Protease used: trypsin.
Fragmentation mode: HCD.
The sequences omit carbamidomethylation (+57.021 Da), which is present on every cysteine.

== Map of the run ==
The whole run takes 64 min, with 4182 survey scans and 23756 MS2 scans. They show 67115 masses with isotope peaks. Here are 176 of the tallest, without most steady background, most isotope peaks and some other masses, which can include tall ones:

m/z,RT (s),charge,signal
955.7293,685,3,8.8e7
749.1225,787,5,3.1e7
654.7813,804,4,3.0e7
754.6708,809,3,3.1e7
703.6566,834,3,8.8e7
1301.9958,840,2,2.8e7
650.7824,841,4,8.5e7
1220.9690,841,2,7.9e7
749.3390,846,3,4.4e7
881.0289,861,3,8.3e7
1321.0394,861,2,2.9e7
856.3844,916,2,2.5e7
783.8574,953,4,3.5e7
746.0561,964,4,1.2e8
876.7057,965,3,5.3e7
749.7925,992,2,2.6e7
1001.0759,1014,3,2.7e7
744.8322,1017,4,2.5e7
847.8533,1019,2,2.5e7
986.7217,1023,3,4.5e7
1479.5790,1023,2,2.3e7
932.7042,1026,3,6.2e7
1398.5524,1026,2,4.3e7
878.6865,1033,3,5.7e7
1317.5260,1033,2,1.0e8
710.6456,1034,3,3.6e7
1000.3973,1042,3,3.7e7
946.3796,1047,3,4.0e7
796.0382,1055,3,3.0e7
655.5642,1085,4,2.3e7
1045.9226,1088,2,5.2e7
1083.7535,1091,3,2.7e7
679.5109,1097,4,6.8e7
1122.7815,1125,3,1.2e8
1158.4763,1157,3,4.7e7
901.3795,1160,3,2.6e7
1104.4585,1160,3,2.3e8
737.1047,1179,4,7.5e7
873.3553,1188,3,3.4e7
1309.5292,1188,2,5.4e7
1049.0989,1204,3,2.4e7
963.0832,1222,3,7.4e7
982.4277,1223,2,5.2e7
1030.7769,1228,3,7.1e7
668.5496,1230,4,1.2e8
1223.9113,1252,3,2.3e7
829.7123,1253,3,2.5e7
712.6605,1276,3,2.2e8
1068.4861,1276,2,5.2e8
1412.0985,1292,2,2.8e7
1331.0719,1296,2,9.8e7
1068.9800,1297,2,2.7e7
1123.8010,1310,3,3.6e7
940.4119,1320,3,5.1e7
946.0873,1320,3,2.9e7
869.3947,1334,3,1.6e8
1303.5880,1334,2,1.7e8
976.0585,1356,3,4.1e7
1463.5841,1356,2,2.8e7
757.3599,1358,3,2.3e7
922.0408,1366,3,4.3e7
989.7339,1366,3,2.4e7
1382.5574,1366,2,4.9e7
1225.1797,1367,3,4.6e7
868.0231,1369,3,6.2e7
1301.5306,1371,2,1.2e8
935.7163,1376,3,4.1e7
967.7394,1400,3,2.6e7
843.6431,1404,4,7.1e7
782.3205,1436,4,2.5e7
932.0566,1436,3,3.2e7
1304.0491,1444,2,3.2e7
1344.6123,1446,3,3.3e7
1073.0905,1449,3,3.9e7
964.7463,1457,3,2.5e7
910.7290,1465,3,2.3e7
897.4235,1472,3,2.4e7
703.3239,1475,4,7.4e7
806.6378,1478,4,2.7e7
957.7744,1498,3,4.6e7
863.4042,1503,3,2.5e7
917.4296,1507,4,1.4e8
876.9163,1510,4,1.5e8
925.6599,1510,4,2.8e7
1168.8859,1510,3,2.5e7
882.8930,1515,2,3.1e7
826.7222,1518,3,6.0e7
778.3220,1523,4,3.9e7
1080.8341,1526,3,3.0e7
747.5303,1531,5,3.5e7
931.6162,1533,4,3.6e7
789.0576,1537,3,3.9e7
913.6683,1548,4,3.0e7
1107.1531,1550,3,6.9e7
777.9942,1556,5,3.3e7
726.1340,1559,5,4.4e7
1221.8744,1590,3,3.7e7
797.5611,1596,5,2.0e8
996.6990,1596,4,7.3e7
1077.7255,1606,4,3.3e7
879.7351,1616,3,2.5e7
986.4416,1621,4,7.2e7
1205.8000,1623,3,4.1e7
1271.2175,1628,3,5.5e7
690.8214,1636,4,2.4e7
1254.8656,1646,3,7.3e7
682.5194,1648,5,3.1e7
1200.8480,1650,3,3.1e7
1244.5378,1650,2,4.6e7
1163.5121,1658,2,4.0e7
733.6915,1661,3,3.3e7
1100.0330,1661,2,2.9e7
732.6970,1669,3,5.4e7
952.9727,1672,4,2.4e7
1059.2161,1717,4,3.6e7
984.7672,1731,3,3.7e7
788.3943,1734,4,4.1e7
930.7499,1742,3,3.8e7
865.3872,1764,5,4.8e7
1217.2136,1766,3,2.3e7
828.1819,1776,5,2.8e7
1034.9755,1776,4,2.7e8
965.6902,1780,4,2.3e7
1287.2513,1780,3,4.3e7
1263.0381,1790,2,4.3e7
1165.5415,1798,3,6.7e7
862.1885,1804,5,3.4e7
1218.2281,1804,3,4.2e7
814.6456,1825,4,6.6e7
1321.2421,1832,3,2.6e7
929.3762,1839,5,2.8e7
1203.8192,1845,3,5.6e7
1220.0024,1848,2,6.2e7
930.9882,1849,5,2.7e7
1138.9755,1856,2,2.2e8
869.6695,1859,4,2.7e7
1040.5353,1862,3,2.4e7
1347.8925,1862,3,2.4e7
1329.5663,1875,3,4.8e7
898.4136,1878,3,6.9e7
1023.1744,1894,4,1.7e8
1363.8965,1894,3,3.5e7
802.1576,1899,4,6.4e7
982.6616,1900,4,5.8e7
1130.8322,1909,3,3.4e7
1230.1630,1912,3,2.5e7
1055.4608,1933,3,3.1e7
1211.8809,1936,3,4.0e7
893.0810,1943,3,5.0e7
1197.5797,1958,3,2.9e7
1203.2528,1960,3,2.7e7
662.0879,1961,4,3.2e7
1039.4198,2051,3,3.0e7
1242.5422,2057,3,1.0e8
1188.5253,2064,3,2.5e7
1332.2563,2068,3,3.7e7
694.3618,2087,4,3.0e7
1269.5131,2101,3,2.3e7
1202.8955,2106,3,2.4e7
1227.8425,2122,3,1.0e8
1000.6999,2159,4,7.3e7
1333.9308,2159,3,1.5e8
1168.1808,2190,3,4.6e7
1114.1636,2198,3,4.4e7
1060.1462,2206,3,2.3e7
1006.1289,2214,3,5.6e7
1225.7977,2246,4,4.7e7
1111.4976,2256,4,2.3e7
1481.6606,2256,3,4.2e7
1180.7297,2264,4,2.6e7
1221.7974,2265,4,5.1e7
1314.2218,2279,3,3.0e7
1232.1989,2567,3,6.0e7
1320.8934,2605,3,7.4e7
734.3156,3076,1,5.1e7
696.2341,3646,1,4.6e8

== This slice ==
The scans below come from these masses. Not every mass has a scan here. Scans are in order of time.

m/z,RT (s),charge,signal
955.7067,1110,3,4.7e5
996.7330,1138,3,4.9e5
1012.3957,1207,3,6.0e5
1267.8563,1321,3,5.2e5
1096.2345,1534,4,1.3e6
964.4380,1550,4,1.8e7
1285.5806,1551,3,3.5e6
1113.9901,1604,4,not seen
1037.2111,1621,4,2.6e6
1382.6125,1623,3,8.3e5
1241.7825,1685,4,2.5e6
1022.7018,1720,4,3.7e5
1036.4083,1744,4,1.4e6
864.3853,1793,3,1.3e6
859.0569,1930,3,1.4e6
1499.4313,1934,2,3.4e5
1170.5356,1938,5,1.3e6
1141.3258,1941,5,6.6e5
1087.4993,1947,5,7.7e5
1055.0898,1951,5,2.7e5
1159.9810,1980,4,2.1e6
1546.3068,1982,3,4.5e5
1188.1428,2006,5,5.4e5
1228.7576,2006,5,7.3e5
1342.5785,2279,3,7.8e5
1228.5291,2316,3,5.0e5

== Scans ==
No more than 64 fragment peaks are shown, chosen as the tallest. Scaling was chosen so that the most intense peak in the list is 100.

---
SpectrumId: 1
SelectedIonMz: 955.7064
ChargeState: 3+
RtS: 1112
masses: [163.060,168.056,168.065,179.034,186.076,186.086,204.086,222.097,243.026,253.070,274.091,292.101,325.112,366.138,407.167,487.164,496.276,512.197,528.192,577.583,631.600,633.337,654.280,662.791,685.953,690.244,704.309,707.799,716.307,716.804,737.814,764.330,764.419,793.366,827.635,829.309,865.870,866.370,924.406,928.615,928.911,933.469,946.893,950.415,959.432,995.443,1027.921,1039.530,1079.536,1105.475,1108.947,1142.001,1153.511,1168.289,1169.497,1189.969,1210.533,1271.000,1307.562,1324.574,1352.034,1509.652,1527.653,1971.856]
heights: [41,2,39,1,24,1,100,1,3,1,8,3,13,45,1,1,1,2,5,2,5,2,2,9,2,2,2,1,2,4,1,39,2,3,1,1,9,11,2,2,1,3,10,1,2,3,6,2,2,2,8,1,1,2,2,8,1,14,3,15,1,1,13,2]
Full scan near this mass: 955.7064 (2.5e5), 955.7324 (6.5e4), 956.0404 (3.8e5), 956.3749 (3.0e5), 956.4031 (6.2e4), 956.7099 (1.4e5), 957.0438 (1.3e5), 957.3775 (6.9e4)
Suggested sequence: NGSAAMCHFTTK carrying about 1541 Da of N-glycan of unsettled composition
Certainty: fairly high
Peak labels:
168.065	ox HexNAc-2H2O
186.076	ox HexNAc-H2O
204.086	ox HexNAc
366.138	ox HexHexNAc
496.276	y4
528.192	ox Hex2HexNAc
577.583	Y2+++
631.600	Y3+++
633.337	y5
662.791	Y0++
764.330	Y1++
793.366	y6
829.309	b8
865.870	Y2++
866.370	Y2++ isotope
924.406	y7
946.893	Y3++
995.443	y8
1027.921	Y4++
1108.947	Y5++
1153.511	y10
1210.533	y11
1324.574	Y0
1527.653	Y1

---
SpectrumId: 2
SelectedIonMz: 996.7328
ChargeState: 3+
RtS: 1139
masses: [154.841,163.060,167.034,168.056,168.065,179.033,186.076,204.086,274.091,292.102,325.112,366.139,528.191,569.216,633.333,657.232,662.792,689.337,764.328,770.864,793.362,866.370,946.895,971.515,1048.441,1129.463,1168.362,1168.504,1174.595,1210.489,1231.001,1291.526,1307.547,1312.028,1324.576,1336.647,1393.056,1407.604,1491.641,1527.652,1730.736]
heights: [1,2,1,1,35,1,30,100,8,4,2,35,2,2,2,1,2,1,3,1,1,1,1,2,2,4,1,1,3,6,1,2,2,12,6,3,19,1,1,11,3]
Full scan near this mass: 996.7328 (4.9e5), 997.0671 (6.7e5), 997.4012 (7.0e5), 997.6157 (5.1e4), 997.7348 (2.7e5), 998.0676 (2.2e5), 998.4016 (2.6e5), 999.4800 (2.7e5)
Suggested sequence: not identified

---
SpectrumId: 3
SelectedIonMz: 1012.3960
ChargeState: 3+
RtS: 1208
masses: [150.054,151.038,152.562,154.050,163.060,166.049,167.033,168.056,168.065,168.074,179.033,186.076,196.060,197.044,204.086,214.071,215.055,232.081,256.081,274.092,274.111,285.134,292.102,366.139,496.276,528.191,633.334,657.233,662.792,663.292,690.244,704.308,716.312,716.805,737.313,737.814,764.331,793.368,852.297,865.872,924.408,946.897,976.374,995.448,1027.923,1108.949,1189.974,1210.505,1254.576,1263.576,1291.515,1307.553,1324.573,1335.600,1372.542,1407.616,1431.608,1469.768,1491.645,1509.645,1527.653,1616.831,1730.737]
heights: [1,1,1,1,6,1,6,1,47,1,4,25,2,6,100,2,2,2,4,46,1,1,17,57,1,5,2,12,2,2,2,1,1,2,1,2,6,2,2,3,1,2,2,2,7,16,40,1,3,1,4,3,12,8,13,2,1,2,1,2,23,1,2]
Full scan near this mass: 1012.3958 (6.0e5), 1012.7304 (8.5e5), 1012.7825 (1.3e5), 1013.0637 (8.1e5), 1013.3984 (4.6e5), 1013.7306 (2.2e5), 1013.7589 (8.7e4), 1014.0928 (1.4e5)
Suggested sequence: N[Glycan:HexNAc3Hex5NeuAc1]GSAAMCHFTTK
Certainty: fairly high
Peak labels:
168.065	ox HexNAc-2H2O
186.076	ox HexNAc-H2O
204.086	ox HexNAc
274.092	ox NeuAc-H2O
285.134	HF internal
292.102	ox NeuAc
366.139	ox HexHexNAc
496.276	y4
528.191	ox Hex2HexNAc
633.334	y5
657.233	ox HexHexNAcNeuAc
662.792	Y0++
663.292	Y0++ isotope
764.331	Y1++
793.368	y6
865.872	Y2++
924.408	y7
946.897	Y3++
976.374	b9
995.448	y8
1027.923	Y4++
1108.949	Y5++
1324.573	Y0
1527.653	Y1
1730.737	Y2

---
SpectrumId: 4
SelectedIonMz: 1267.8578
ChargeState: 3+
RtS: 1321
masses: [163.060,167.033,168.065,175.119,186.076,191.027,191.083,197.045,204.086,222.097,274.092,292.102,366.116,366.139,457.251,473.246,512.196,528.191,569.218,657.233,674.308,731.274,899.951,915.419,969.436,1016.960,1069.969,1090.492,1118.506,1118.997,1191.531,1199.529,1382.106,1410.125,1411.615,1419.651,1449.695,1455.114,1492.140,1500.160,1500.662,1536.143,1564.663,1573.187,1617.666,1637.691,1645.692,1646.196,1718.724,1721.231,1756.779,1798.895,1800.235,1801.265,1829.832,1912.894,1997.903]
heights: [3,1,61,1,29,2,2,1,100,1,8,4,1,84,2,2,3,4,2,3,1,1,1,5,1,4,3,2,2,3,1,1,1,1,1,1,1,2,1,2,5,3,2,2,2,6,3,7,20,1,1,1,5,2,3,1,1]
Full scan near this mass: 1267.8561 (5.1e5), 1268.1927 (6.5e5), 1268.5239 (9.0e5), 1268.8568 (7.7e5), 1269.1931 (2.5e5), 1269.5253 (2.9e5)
Suggested sequence: unassigned

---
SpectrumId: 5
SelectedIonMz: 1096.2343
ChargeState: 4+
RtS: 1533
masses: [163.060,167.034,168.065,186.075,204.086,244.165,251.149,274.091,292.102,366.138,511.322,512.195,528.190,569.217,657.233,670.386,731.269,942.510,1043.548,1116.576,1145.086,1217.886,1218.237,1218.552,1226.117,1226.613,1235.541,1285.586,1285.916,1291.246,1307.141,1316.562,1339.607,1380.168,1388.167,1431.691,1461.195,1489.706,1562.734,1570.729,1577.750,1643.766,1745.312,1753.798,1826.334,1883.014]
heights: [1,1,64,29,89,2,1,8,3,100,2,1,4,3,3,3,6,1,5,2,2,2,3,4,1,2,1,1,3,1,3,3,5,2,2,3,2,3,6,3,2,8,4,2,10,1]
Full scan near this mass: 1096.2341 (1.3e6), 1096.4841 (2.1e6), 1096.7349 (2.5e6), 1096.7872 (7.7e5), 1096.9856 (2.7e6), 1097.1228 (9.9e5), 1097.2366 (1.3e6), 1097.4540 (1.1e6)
Suggested sequence: unidentified

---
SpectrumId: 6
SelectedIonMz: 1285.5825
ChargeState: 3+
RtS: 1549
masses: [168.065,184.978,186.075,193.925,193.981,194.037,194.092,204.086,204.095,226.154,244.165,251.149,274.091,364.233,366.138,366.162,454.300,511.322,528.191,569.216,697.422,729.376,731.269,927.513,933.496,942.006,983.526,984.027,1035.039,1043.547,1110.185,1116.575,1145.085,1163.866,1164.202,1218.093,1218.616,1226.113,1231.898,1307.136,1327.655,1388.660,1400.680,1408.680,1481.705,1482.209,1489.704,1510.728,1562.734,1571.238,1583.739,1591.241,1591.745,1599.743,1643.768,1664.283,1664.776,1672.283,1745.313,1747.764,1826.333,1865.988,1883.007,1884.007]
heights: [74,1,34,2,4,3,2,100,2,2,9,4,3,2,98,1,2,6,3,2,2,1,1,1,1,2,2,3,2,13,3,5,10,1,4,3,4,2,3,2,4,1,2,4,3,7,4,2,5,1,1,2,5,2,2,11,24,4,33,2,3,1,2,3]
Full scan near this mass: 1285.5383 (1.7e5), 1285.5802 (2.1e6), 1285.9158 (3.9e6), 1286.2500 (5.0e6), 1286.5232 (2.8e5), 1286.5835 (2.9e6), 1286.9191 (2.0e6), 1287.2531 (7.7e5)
Suggested sequence: LHINHNN[Glycan:HexNAc5Hex5Fuc1]LTESVGPLPK
Certainty: fairly high
Peak labels:
168.065	ox HexNAc-2H2O
186.075	ox HexNAc-H2O
204.086	ox HexNAc
226.154	y2-H2O
244.165	y2
251.149	b2
364.233	b3
366.138	ox HexHexNAc
454.300	y4
511.322	y5
528.191	ox Hex2HexNAc
697.422	y7
729.376	b6
927.513	y9
942.006	Y0++
1043.547	Y1++
1116.575	Y1+Fuc++
1145.085	Y2++
1226.113	Y3++
1307.136	Y4++
1883.007	Y0
1884.007	Y0 isotope

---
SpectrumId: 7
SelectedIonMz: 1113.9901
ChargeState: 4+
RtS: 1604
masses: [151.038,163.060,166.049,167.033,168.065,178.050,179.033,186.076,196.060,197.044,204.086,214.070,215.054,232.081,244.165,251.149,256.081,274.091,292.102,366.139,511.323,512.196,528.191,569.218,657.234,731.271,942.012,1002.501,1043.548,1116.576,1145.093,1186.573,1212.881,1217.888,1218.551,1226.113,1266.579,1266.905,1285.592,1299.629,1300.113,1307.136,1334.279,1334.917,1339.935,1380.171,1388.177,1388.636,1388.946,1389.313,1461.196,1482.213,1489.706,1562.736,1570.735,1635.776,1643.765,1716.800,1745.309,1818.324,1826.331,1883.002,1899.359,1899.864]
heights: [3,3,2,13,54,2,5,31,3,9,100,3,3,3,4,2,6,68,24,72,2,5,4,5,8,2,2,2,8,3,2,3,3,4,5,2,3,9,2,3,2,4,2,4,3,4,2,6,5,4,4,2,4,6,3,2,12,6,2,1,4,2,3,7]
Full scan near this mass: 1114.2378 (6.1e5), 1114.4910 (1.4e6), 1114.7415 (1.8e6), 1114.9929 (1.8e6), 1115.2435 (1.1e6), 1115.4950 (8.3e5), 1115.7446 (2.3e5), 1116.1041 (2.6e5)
Suggested sequence: none found

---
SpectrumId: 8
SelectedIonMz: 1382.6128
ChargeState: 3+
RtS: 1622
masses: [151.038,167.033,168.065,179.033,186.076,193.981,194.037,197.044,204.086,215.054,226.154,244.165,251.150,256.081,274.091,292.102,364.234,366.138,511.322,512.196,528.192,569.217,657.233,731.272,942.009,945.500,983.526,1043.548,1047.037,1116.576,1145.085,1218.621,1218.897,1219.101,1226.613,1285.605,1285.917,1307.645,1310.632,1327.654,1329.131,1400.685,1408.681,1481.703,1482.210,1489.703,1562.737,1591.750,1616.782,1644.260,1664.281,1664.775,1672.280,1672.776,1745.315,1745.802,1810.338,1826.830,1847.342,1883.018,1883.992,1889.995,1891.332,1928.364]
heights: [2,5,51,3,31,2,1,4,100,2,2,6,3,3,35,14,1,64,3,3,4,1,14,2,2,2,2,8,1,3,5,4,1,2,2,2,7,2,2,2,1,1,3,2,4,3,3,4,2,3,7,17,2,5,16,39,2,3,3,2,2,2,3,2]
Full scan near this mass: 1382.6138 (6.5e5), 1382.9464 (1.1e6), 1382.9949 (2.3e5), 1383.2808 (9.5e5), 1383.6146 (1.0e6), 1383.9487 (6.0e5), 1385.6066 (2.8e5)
Suggested sequence: LHINHNN[Glycan:HexNAc5Hex5Fuc1NeuAc1]LTESVGPLPK
Certainty: fairly high
Peak labels:
168.065	ox HexNAc-2H2O
186.076	ox HexNAc-H2O
204.086	ox HexNAc
226.154	y2-H2O
244.165	y2
251.150	b2
274.091	ox NeuAc-H2O
292.102	ox NeuAc
364.234	b3
366.138	ox HexHexNAc
511.322	y5
512.196	ox HexHexNAcFuc
528.192	ox Hex2HexNAc
657.233	ox HexHexNAcNeuAc
942.009	Y0++
1043.548	Y1++
1116.576	Y1+Fuc++
1145.085	Y2++
1883.018	Y0

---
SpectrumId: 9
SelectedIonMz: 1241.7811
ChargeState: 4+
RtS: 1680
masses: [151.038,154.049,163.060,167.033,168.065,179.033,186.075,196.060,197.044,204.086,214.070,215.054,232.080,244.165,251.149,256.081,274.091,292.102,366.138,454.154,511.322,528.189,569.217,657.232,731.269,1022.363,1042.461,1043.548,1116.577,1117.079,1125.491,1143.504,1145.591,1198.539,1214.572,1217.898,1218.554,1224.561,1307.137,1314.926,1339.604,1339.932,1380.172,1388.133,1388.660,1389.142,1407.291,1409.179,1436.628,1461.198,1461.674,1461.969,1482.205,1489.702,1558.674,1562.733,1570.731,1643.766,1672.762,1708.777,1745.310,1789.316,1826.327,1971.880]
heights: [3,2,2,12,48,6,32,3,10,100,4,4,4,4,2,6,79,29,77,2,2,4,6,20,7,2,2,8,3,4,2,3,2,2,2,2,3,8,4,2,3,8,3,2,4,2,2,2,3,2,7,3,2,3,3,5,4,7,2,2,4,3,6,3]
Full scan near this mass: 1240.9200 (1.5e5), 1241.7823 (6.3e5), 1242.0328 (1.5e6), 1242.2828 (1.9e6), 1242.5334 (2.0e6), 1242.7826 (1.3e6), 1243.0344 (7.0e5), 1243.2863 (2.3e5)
Suggested sequence: not identified

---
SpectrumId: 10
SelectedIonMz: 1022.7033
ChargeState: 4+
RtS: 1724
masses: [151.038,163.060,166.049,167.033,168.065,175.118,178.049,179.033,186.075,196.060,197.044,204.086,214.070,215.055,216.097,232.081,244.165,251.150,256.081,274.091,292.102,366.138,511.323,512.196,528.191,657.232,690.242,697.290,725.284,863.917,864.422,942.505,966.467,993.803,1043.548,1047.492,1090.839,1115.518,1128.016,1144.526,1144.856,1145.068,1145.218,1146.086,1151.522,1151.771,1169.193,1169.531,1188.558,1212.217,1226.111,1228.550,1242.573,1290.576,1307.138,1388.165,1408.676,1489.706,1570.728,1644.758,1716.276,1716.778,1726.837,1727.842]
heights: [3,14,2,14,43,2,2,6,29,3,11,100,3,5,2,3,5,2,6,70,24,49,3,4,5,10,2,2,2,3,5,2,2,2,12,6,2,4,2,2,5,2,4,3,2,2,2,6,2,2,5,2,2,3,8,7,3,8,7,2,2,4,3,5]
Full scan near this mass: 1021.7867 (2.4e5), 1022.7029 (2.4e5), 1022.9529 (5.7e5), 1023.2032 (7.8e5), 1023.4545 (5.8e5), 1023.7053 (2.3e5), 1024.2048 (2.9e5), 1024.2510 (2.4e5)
Suggested sequence: no peptide assigned

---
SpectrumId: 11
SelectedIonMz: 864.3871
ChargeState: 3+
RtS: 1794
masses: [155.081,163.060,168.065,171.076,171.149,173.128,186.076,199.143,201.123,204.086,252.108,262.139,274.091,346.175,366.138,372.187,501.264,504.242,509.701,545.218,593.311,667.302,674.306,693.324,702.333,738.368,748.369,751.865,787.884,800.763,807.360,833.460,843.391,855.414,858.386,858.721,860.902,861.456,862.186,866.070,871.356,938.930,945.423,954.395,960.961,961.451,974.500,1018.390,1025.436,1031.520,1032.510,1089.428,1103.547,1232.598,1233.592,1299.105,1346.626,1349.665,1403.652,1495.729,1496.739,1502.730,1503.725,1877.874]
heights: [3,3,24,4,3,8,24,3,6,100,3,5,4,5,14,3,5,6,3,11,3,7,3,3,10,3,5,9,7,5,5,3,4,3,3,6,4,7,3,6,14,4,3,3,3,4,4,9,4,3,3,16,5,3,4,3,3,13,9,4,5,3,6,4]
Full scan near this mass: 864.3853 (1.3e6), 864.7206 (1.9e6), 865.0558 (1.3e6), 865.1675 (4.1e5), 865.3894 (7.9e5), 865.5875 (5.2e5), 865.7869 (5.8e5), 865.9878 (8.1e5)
Suggested sequence: VTYLVHNFEEGGGVAM[Oxidation]GM[Oxidation]YNQDK
Certainty: high
Peak labels:
173.128	a2
201.123	b2
262.139	y2
346.175	b3-H2O
372.187	y3-H2O
504.242	y4
509.701	y8++
545.218	y9++
667.302	y5
693.324	b13-H2O++
702.333	b13++
751.865	b14++
807.360	y7-CH4SO
858.386	p-H2O+++
858.721	p-NH3+++
860.902	b16++
871.356	y7
954.395	y8-CH4SO
974.500	b8
1018.390	y8
1025.436	y9-CH4SO
1089.428	y9
1103.547	b9
1232.598	b10
1233.592	b10 isotope
1346.626	b12
1403.652	b13
1502.730	b14

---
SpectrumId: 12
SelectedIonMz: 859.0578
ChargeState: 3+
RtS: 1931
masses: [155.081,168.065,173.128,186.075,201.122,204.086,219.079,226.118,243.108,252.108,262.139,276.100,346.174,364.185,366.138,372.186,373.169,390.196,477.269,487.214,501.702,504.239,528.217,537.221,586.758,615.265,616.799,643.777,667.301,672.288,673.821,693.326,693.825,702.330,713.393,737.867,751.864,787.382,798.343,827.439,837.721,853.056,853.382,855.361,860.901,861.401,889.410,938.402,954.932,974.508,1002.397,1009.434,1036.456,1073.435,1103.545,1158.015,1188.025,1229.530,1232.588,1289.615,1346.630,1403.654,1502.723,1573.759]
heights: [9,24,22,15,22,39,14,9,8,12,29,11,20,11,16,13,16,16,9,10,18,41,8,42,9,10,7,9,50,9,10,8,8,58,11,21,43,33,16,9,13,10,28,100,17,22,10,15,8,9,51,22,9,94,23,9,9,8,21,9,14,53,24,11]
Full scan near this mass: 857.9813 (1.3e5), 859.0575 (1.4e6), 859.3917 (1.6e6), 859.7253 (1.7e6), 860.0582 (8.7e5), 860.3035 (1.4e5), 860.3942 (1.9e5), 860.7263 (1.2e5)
Compared with scan 11, the neutral mass is about 15.99 Da lighter. Shared peaks include that scan's b13, b13++, b14, b14++, b16++, y2, y4 and y5. Moved by the same mass, divided by the ion's charge: scan 11's y7 to 855.361, y8 to 1002.397, y8++ to 501.702, y9 to 1073.435, y9++ to 537.221.
Suggested sequence: VTYLVHNFEEGGGVAM[Oxidation]GMYNQDK
Certainty: high
Peak labels:
173.128	a2
201.122	b2
219.079	AM[Oxidation] internal
243.108	NQ internal
252.108	HN internal
262.139	y2
276.100	AM[Oxidation]G internal
346.174	b3-H2O
364.185	b3
372.186	y3-H2O
373.169	y3-NH3
390.196	y3
477.269	b4
487.214	y4-NH3
501.702	y8++
504.239	y4
528.217	y9-H2O++
537.221	y9++
586.758	y10++
615.265	y11++
616.799	b10++
643.777	y12++
667.301	y5
672.288	y13++
673.821	b12++
693.326	b13-H2O++
693.825	b13-H2O++ isotope
702.330	b13++
713.393	b6
751.864	b14++
787.382	b15++
798.343	y6
827.439	b7
837.721	p-CH4SO+++
853.056	p-H2O+++
853.382	p-NH3+++
855.361	y7
860.901	b16++
861.401	b16++ isotope
889.410	b17++
938.402	y8-CH4SO
954.932	b18++
974.508	b8
1002.397	y8
1009.434	y9-CH4SO
1036.456	b19++
1073.435	y9
1103.545	b9
1188.025	y21++
1229.530	y11
1232.588	b10
1289.615	b11
1346.630	b12
1403.654	b13
1502.723	b14
1573.759	b15

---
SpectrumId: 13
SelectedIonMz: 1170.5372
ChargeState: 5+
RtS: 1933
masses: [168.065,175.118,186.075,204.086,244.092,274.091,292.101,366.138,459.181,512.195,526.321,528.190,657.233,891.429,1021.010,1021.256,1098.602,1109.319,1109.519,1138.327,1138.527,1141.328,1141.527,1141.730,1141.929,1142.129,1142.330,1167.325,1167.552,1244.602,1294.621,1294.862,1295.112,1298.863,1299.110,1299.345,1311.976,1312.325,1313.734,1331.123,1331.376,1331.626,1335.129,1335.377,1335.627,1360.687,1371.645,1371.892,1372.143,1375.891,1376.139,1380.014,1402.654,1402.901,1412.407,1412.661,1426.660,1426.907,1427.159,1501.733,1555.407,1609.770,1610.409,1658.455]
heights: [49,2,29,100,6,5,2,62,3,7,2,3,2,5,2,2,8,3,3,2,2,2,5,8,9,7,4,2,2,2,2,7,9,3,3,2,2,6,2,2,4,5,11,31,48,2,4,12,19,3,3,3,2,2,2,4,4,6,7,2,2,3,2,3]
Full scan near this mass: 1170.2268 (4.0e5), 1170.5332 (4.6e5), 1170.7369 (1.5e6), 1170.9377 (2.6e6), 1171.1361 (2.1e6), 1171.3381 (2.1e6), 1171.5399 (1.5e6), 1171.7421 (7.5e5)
Suggested sequence: unknown

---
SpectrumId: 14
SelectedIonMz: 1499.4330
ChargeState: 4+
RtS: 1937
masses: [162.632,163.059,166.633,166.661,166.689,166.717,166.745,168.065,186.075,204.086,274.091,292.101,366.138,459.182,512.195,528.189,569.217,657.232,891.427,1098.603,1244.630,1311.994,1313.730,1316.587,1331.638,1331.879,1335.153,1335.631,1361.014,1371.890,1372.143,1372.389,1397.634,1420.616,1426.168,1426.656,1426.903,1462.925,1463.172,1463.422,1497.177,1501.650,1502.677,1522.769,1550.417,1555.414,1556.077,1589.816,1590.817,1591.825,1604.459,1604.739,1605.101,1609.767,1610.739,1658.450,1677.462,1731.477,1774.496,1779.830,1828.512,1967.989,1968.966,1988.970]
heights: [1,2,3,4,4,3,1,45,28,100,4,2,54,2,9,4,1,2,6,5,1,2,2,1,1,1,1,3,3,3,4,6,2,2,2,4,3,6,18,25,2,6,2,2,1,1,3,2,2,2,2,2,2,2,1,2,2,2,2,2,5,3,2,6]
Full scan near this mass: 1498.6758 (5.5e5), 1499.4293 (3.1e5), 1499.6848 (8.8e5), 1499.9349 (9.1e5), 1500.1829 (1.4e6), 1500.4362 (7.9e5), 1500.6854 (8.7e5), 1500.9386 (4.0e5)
Suggested sequence: not identified

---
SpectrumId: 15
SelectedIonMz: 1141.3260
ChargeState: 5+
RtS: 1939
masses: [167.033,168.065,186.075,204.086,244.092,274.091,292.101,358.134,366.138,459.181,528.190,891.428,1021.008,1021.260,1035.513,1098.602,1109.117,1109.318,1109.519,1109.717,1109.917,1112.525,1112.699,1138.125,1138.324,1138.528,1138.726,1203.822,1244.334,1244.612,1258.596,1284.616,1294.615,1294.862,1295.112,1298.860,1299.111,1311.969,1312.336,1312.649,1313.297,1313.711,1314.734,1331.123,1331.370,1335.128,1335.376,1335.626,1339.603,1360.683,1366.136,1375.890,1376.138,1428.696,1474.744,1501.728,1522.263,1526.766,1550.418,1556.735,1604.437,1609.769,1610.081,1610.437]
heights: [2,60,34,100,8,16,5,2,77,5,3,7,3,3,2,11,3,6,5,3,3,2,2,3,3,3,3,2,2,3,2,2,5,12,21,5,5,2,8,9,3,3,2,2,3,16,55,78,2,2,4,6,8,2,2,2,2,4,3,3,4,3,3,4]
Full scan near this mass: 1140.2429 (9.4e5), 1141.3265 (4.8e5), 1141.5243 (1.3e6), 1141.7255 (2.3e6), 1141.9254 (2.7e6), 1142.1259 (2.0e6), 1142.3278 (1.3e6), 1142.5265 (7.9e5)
Suggested sequence: no confident match

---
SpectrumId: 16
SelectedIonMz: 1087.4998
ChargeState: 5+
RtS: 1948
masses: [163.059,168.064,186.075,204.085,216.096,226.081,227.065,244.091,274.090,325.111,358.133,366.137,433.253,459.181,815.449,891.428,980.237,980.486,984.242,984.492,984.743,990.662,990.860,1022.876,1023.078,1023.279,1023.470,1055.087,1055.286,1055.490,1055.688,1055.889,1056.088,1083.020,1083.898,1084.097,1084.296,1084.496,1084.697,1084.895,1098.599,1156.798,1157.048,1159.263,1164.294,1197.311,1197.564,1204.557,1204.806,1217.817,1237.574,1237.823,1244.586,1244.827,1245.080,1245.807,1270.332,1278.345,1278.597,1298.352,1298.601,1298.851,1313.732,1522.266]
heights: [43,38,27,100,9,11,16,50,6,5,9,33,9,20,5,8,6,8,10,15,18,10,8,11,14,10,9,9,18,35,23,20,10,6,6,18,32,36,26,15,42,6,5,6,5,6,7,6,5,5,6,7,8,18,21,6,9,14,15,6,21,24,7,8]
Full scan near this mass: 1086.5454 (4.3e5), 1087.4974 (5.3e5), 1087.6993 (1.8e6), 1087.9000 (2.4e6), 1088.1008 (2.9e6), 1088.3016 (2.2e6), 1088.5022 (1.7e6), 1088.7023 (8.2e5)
Suggested sequence: no peptide assigned

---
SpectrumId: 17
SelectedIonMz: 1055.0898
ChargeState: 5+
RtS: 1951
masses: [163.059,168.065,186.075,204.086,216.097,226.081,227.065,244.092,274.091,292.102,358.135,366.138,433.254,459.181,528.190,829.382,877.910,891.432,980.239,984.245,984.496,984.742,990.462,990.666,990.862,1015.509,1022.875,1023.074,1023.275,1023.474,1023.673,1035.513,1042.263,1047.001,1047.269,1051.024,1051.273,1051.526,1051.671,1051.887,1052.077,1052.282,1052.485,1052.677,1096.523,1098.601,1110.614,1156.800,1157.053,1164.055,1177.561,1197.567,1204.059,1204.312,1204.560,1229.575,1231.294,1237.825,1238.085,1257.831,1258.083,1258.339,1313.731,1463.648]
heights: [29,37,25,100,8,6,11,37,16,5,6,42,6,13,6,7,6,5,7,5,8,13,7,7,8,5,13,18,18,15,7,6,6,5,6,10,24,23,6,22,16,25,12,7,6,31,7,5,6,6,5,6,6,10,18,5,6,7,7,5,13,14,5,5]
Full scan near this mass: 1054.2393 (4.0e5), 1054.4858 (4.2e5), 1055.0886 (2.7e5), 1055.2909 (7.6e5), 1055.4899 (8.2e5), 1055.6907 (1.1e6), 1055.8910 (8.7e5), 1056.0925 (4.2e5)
Suggested sequence: not identified

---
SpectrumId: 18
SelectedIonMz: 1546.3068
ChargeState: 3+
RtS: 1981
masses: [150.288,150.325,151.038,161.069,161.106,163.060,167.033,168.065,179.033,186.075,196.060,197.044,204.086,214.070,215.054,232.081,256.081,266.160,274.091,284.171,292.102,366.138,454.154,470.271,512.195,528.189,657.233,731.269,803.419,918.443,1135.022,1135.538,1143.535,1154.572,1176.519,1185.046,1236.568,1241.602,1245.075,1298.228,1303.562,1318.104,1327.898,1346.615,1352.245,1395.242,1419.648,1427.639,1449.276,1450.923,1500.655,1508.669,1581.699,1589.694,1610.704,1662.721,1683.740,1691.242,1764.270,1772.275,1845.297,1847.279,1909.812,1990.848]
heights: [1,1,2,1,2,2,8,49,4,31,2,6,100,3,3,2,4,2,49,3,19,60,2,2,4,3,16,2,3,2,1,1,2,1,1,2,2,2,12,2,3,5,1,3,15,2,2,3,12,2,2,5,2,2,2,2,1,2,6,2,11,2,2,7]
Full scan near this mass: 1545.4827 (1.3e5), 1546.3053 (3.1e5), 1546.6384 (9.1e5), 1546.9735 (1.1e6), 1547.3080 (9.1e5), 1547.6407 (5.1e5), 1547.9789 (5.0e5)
Suggested sequence: CGLSQSQGN[Glycan:HexNAc4Hex5Fuc1NeuAc2]LSHVDWFSVHK
Certainty: fairly high
Peak labels:
168.065	ox HexNAc-2H2O
186.075	ox HexNAc-H2O
204.086	ox HexNAc
266.160	y2-H2O
274.091	ox NeuAc-H2O
284.171	y2
292.102	ox NeuAc
366.138	ox HexHexNAc
470.271	y4
512.195	ox HexHexNAcFuc
528.189	ox Hex2HexNAc
657.233	ox HexHexNAcNeuAc
803.419	y6
918.443	y7
1143.535	Y0++
1154.572	y9
1241.602	y10
1245.075	Y1++
1318.104	Y1+Fuc++
1346.615	Y2++
1419.648	Y2+Fuc++
1427.639	Y3++
1508.669	Y4++
1589.694	Y5++

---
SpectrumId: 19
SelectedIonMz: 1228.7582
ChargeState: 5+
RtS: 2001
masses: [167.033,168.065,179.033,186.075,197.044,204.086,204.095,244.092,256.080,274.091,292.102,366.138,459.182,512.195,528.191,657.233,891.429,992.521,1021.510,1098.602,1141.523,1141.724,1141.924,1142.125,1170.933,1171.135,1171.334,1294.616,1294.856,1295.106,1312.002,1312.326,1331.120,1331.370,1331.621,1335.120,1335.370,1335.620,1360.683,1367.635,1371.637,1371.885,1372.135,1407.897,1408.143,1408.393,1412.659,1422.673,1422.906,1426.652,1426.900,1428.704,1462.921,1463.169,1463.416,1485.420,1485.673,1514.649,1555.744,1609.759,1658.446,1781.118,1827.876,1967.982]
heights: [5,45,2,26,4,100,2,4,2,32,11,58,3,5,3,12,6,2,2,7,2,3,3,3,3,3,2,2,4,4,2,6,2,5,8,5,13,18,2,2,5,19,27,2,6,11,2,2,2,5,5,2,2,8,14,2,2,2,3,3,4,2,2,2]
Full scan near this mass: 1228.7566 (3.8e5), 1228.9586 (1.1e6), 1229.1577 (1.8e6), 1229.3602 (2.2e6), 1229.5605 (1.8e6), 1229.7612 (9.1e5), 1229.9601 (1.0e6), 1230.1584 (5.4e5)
Suggested sequence: no reliable match

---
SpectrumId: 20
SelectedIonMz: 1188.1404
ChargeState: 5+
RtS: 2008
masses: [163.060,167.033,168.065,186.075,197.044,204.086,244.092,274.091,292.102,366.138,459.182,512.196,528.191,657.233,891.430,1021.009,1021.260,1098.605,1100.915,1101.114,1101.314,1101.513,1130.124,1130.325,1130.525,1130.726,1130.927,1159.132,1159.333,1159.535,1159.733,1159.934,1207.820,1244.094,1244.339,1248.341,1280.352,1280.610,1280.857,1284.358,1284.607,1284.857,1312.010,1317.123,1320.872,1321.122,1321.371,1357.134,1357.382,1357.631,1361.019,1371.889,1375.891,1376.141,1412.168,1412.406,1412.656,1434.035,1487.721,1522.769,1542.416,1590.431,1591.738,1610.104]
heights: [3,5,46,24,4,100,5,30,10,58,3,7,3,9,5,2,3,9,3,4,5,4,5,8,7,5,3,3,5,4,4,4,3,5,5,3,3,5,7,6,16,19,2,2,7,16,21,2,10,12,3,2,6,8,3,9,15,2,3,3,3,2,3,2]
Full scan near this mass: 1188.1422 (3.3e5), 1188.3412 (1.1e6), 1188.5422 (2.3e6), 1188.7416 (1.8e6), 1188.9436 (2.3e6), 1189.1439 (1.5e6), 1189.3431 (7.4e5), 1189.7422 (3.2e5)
Suggested sequence: unidentified

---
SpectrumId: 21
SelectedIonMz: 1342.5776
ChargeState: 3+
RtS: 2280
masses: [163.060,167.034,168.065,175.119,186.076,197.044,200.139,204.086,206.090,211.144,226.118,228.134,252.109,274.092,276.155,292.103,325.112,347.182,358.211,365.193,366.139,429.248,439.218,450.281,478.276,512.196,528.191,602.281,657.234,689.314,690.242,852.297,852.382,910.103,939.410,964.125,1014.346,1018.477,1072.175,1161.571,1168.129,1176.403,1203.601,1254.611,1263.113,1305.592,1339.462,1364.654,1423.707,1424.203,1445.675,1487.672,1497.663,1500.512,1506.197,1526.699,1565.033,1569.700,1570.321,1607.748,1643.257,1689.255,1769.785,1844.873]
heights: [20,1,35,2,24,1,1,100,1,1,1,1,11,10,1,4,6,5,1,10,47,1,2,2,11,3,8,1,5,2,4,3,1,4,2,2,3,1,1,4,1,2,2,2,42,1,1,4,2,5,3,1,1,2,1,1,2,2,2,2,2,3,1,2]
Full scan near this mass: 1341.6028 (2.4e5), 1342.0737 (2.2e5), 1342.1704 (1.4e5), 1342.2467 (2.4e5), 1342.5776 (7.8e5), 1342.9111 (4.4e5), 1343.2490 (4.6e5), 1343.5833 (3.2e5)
Suggested sequence: HNIIPIFAVTNYSYSYYEK with an N-glycan of about 1703 Da, composition not settled, taking the precursor as the M+1 isotope peak
Certainty: fairly high
Peak labels:
168.065	ox HexNAc-2H2O
186.076	ox HexNAc-H2O
200.139	NI-CO internal
204.086	ox HexNAc
211.144	IP internal
228.134	NI internal
252.109	b2
276.155	y2
347.182	b3-H2O
358.211	PIF internal
365.193	b3
366.139	ox HexHexNAc
429.248	PIFA internal
439.218	y3
450.281	a4
478.276	b4
528.191	ox Hex2HexNAc
602.281	y4
689.314	y5
852.382	y6
910.103	Y2+++
939.410	y7
964.125	Y3+++
1161.571	Y0++
1263.113	Y1++
1364.654	Y2++
1445.675	Y3++
1487.672	y12
1526.699	Y4++
1844.873	y15

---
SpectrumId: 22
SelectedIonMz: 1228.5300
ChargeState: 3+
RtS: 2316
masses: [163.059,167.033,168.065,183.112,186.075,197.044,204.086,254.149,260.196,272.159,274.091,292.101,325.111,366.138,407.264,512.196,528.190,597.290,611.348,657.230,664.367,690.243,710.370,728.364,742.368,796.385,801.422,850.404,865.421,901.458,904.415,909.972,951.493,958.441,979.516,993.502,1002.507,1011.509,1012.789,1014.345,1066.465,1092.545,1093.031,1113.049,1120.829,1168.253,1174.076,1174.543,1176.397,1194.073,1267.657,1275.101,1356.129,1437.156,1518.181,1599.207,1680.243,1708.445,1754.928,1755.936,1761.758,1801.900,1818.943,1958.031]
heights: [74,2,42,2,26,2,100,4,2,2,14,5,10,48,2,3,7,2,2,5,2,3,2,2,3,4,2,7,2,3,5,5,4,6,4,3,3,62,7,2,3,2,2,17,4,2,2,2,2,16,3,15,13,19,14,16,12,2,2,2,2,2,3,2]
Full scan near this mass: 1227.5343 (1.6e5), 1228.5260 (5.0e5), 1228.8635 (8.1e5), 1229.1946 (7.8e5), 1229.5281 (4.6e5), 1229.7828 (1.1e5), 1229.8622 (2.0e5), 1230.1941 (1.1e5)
Suggested sequence: LSALDNLLNHSSM[Oxidation]FLK plus an N-glycan near 1865 Da; its composition is open
Certainty: fairly high
Peak labels:
168.065	ox HexNAc-2H2O
183.112	b2-H2O
186.075	ox HexNAc-H2O
204.086	ox HexNAc
254.149	b3-H2O
260.196	y2
272.159	b3
366.138	ox HexHexNAc
407.264	y3
528.190	ox Hex2HexNAc
597.290	b6-NH3
664.367	y6-CH4SO
710.370	b7-NH3
728.364	y6
742.368	Y2+++
796.385	Y3+++
801.422	y7-CH4SO
850.404	Y4+++
865.421	y7
904.415	Y5+++
909.972	Y0++
1011.509	Y1++
1092.545	y9
1113.049	Y2++
1194.073	Y3++
1275.101	Y4++
1356.129	Y5++
1818.943	Y0

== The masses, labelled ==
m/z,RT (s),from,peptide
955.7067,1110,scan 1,"NGSAAMCHFTTK, glycosylated (about 1541 Da of glycan, composition uncertain)"
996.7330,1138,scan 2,no label
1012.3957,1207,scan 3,N[Glycan:HexNAc3Hex5NeuAc1]GSAAMCHFTTK
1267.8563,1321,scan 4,no label
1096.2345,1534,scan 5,no label
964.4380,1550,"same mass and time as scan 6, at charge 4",LHINHNN[Glycan:HexNAc5Hex5Fuc1]LTESVGPLPK
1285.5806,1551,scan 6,LHINHNN[Glycan:HexNAc5Hex5Fuc1]LTESVGPLPK
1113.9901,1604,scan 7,no label
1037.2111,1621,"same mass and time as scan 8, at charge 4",LHINHNN[Glycan:HexNAc5Hex5Fuc1NeuAc1]LTESVGPLPK
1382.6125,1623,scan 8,LHINHNN[Glycan:HexNAc5Hex5Fuc1NeuAc1]LTESVGPLPK
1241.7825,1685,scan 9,no label
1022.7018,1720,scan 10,no label
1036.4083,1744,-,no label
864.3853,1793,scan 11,VTYLVHNFEEGGGVAM[Oxidation]GM[Oxidation]YNQDK
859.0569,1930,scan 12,VTYLVHNFEEGGGVAM[Oxidation]GMYNQDK
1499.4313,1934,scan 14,no label
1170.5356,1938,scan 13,no label
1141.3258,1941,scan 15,no label
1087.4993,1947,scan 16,no label
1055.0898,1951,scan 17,no label
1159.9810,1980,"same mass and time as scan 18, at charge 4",CGLSQSQGN[Glycan:HexNAc4Hex5Fuc1NeuAc2]LSHVDWFSVHK
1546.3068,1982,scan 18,CGLSQSQGN[Glycan:HexNAc4Hex5Fuc1NeuAc2]LSHVDWFSVHK
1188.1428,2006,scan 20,no label
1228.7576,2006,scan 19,no label
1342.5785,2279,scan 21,"HNIIPIFAVTNYSYSYYEK with an N-glycan of about 1703 Da, composition not settled, taking the precursor as the M+1 isotope peak"
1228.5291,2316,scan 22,LSALDNLLNHSSM[Oxidation]FLK plus an N-glycan near 1865 Da; its composition is open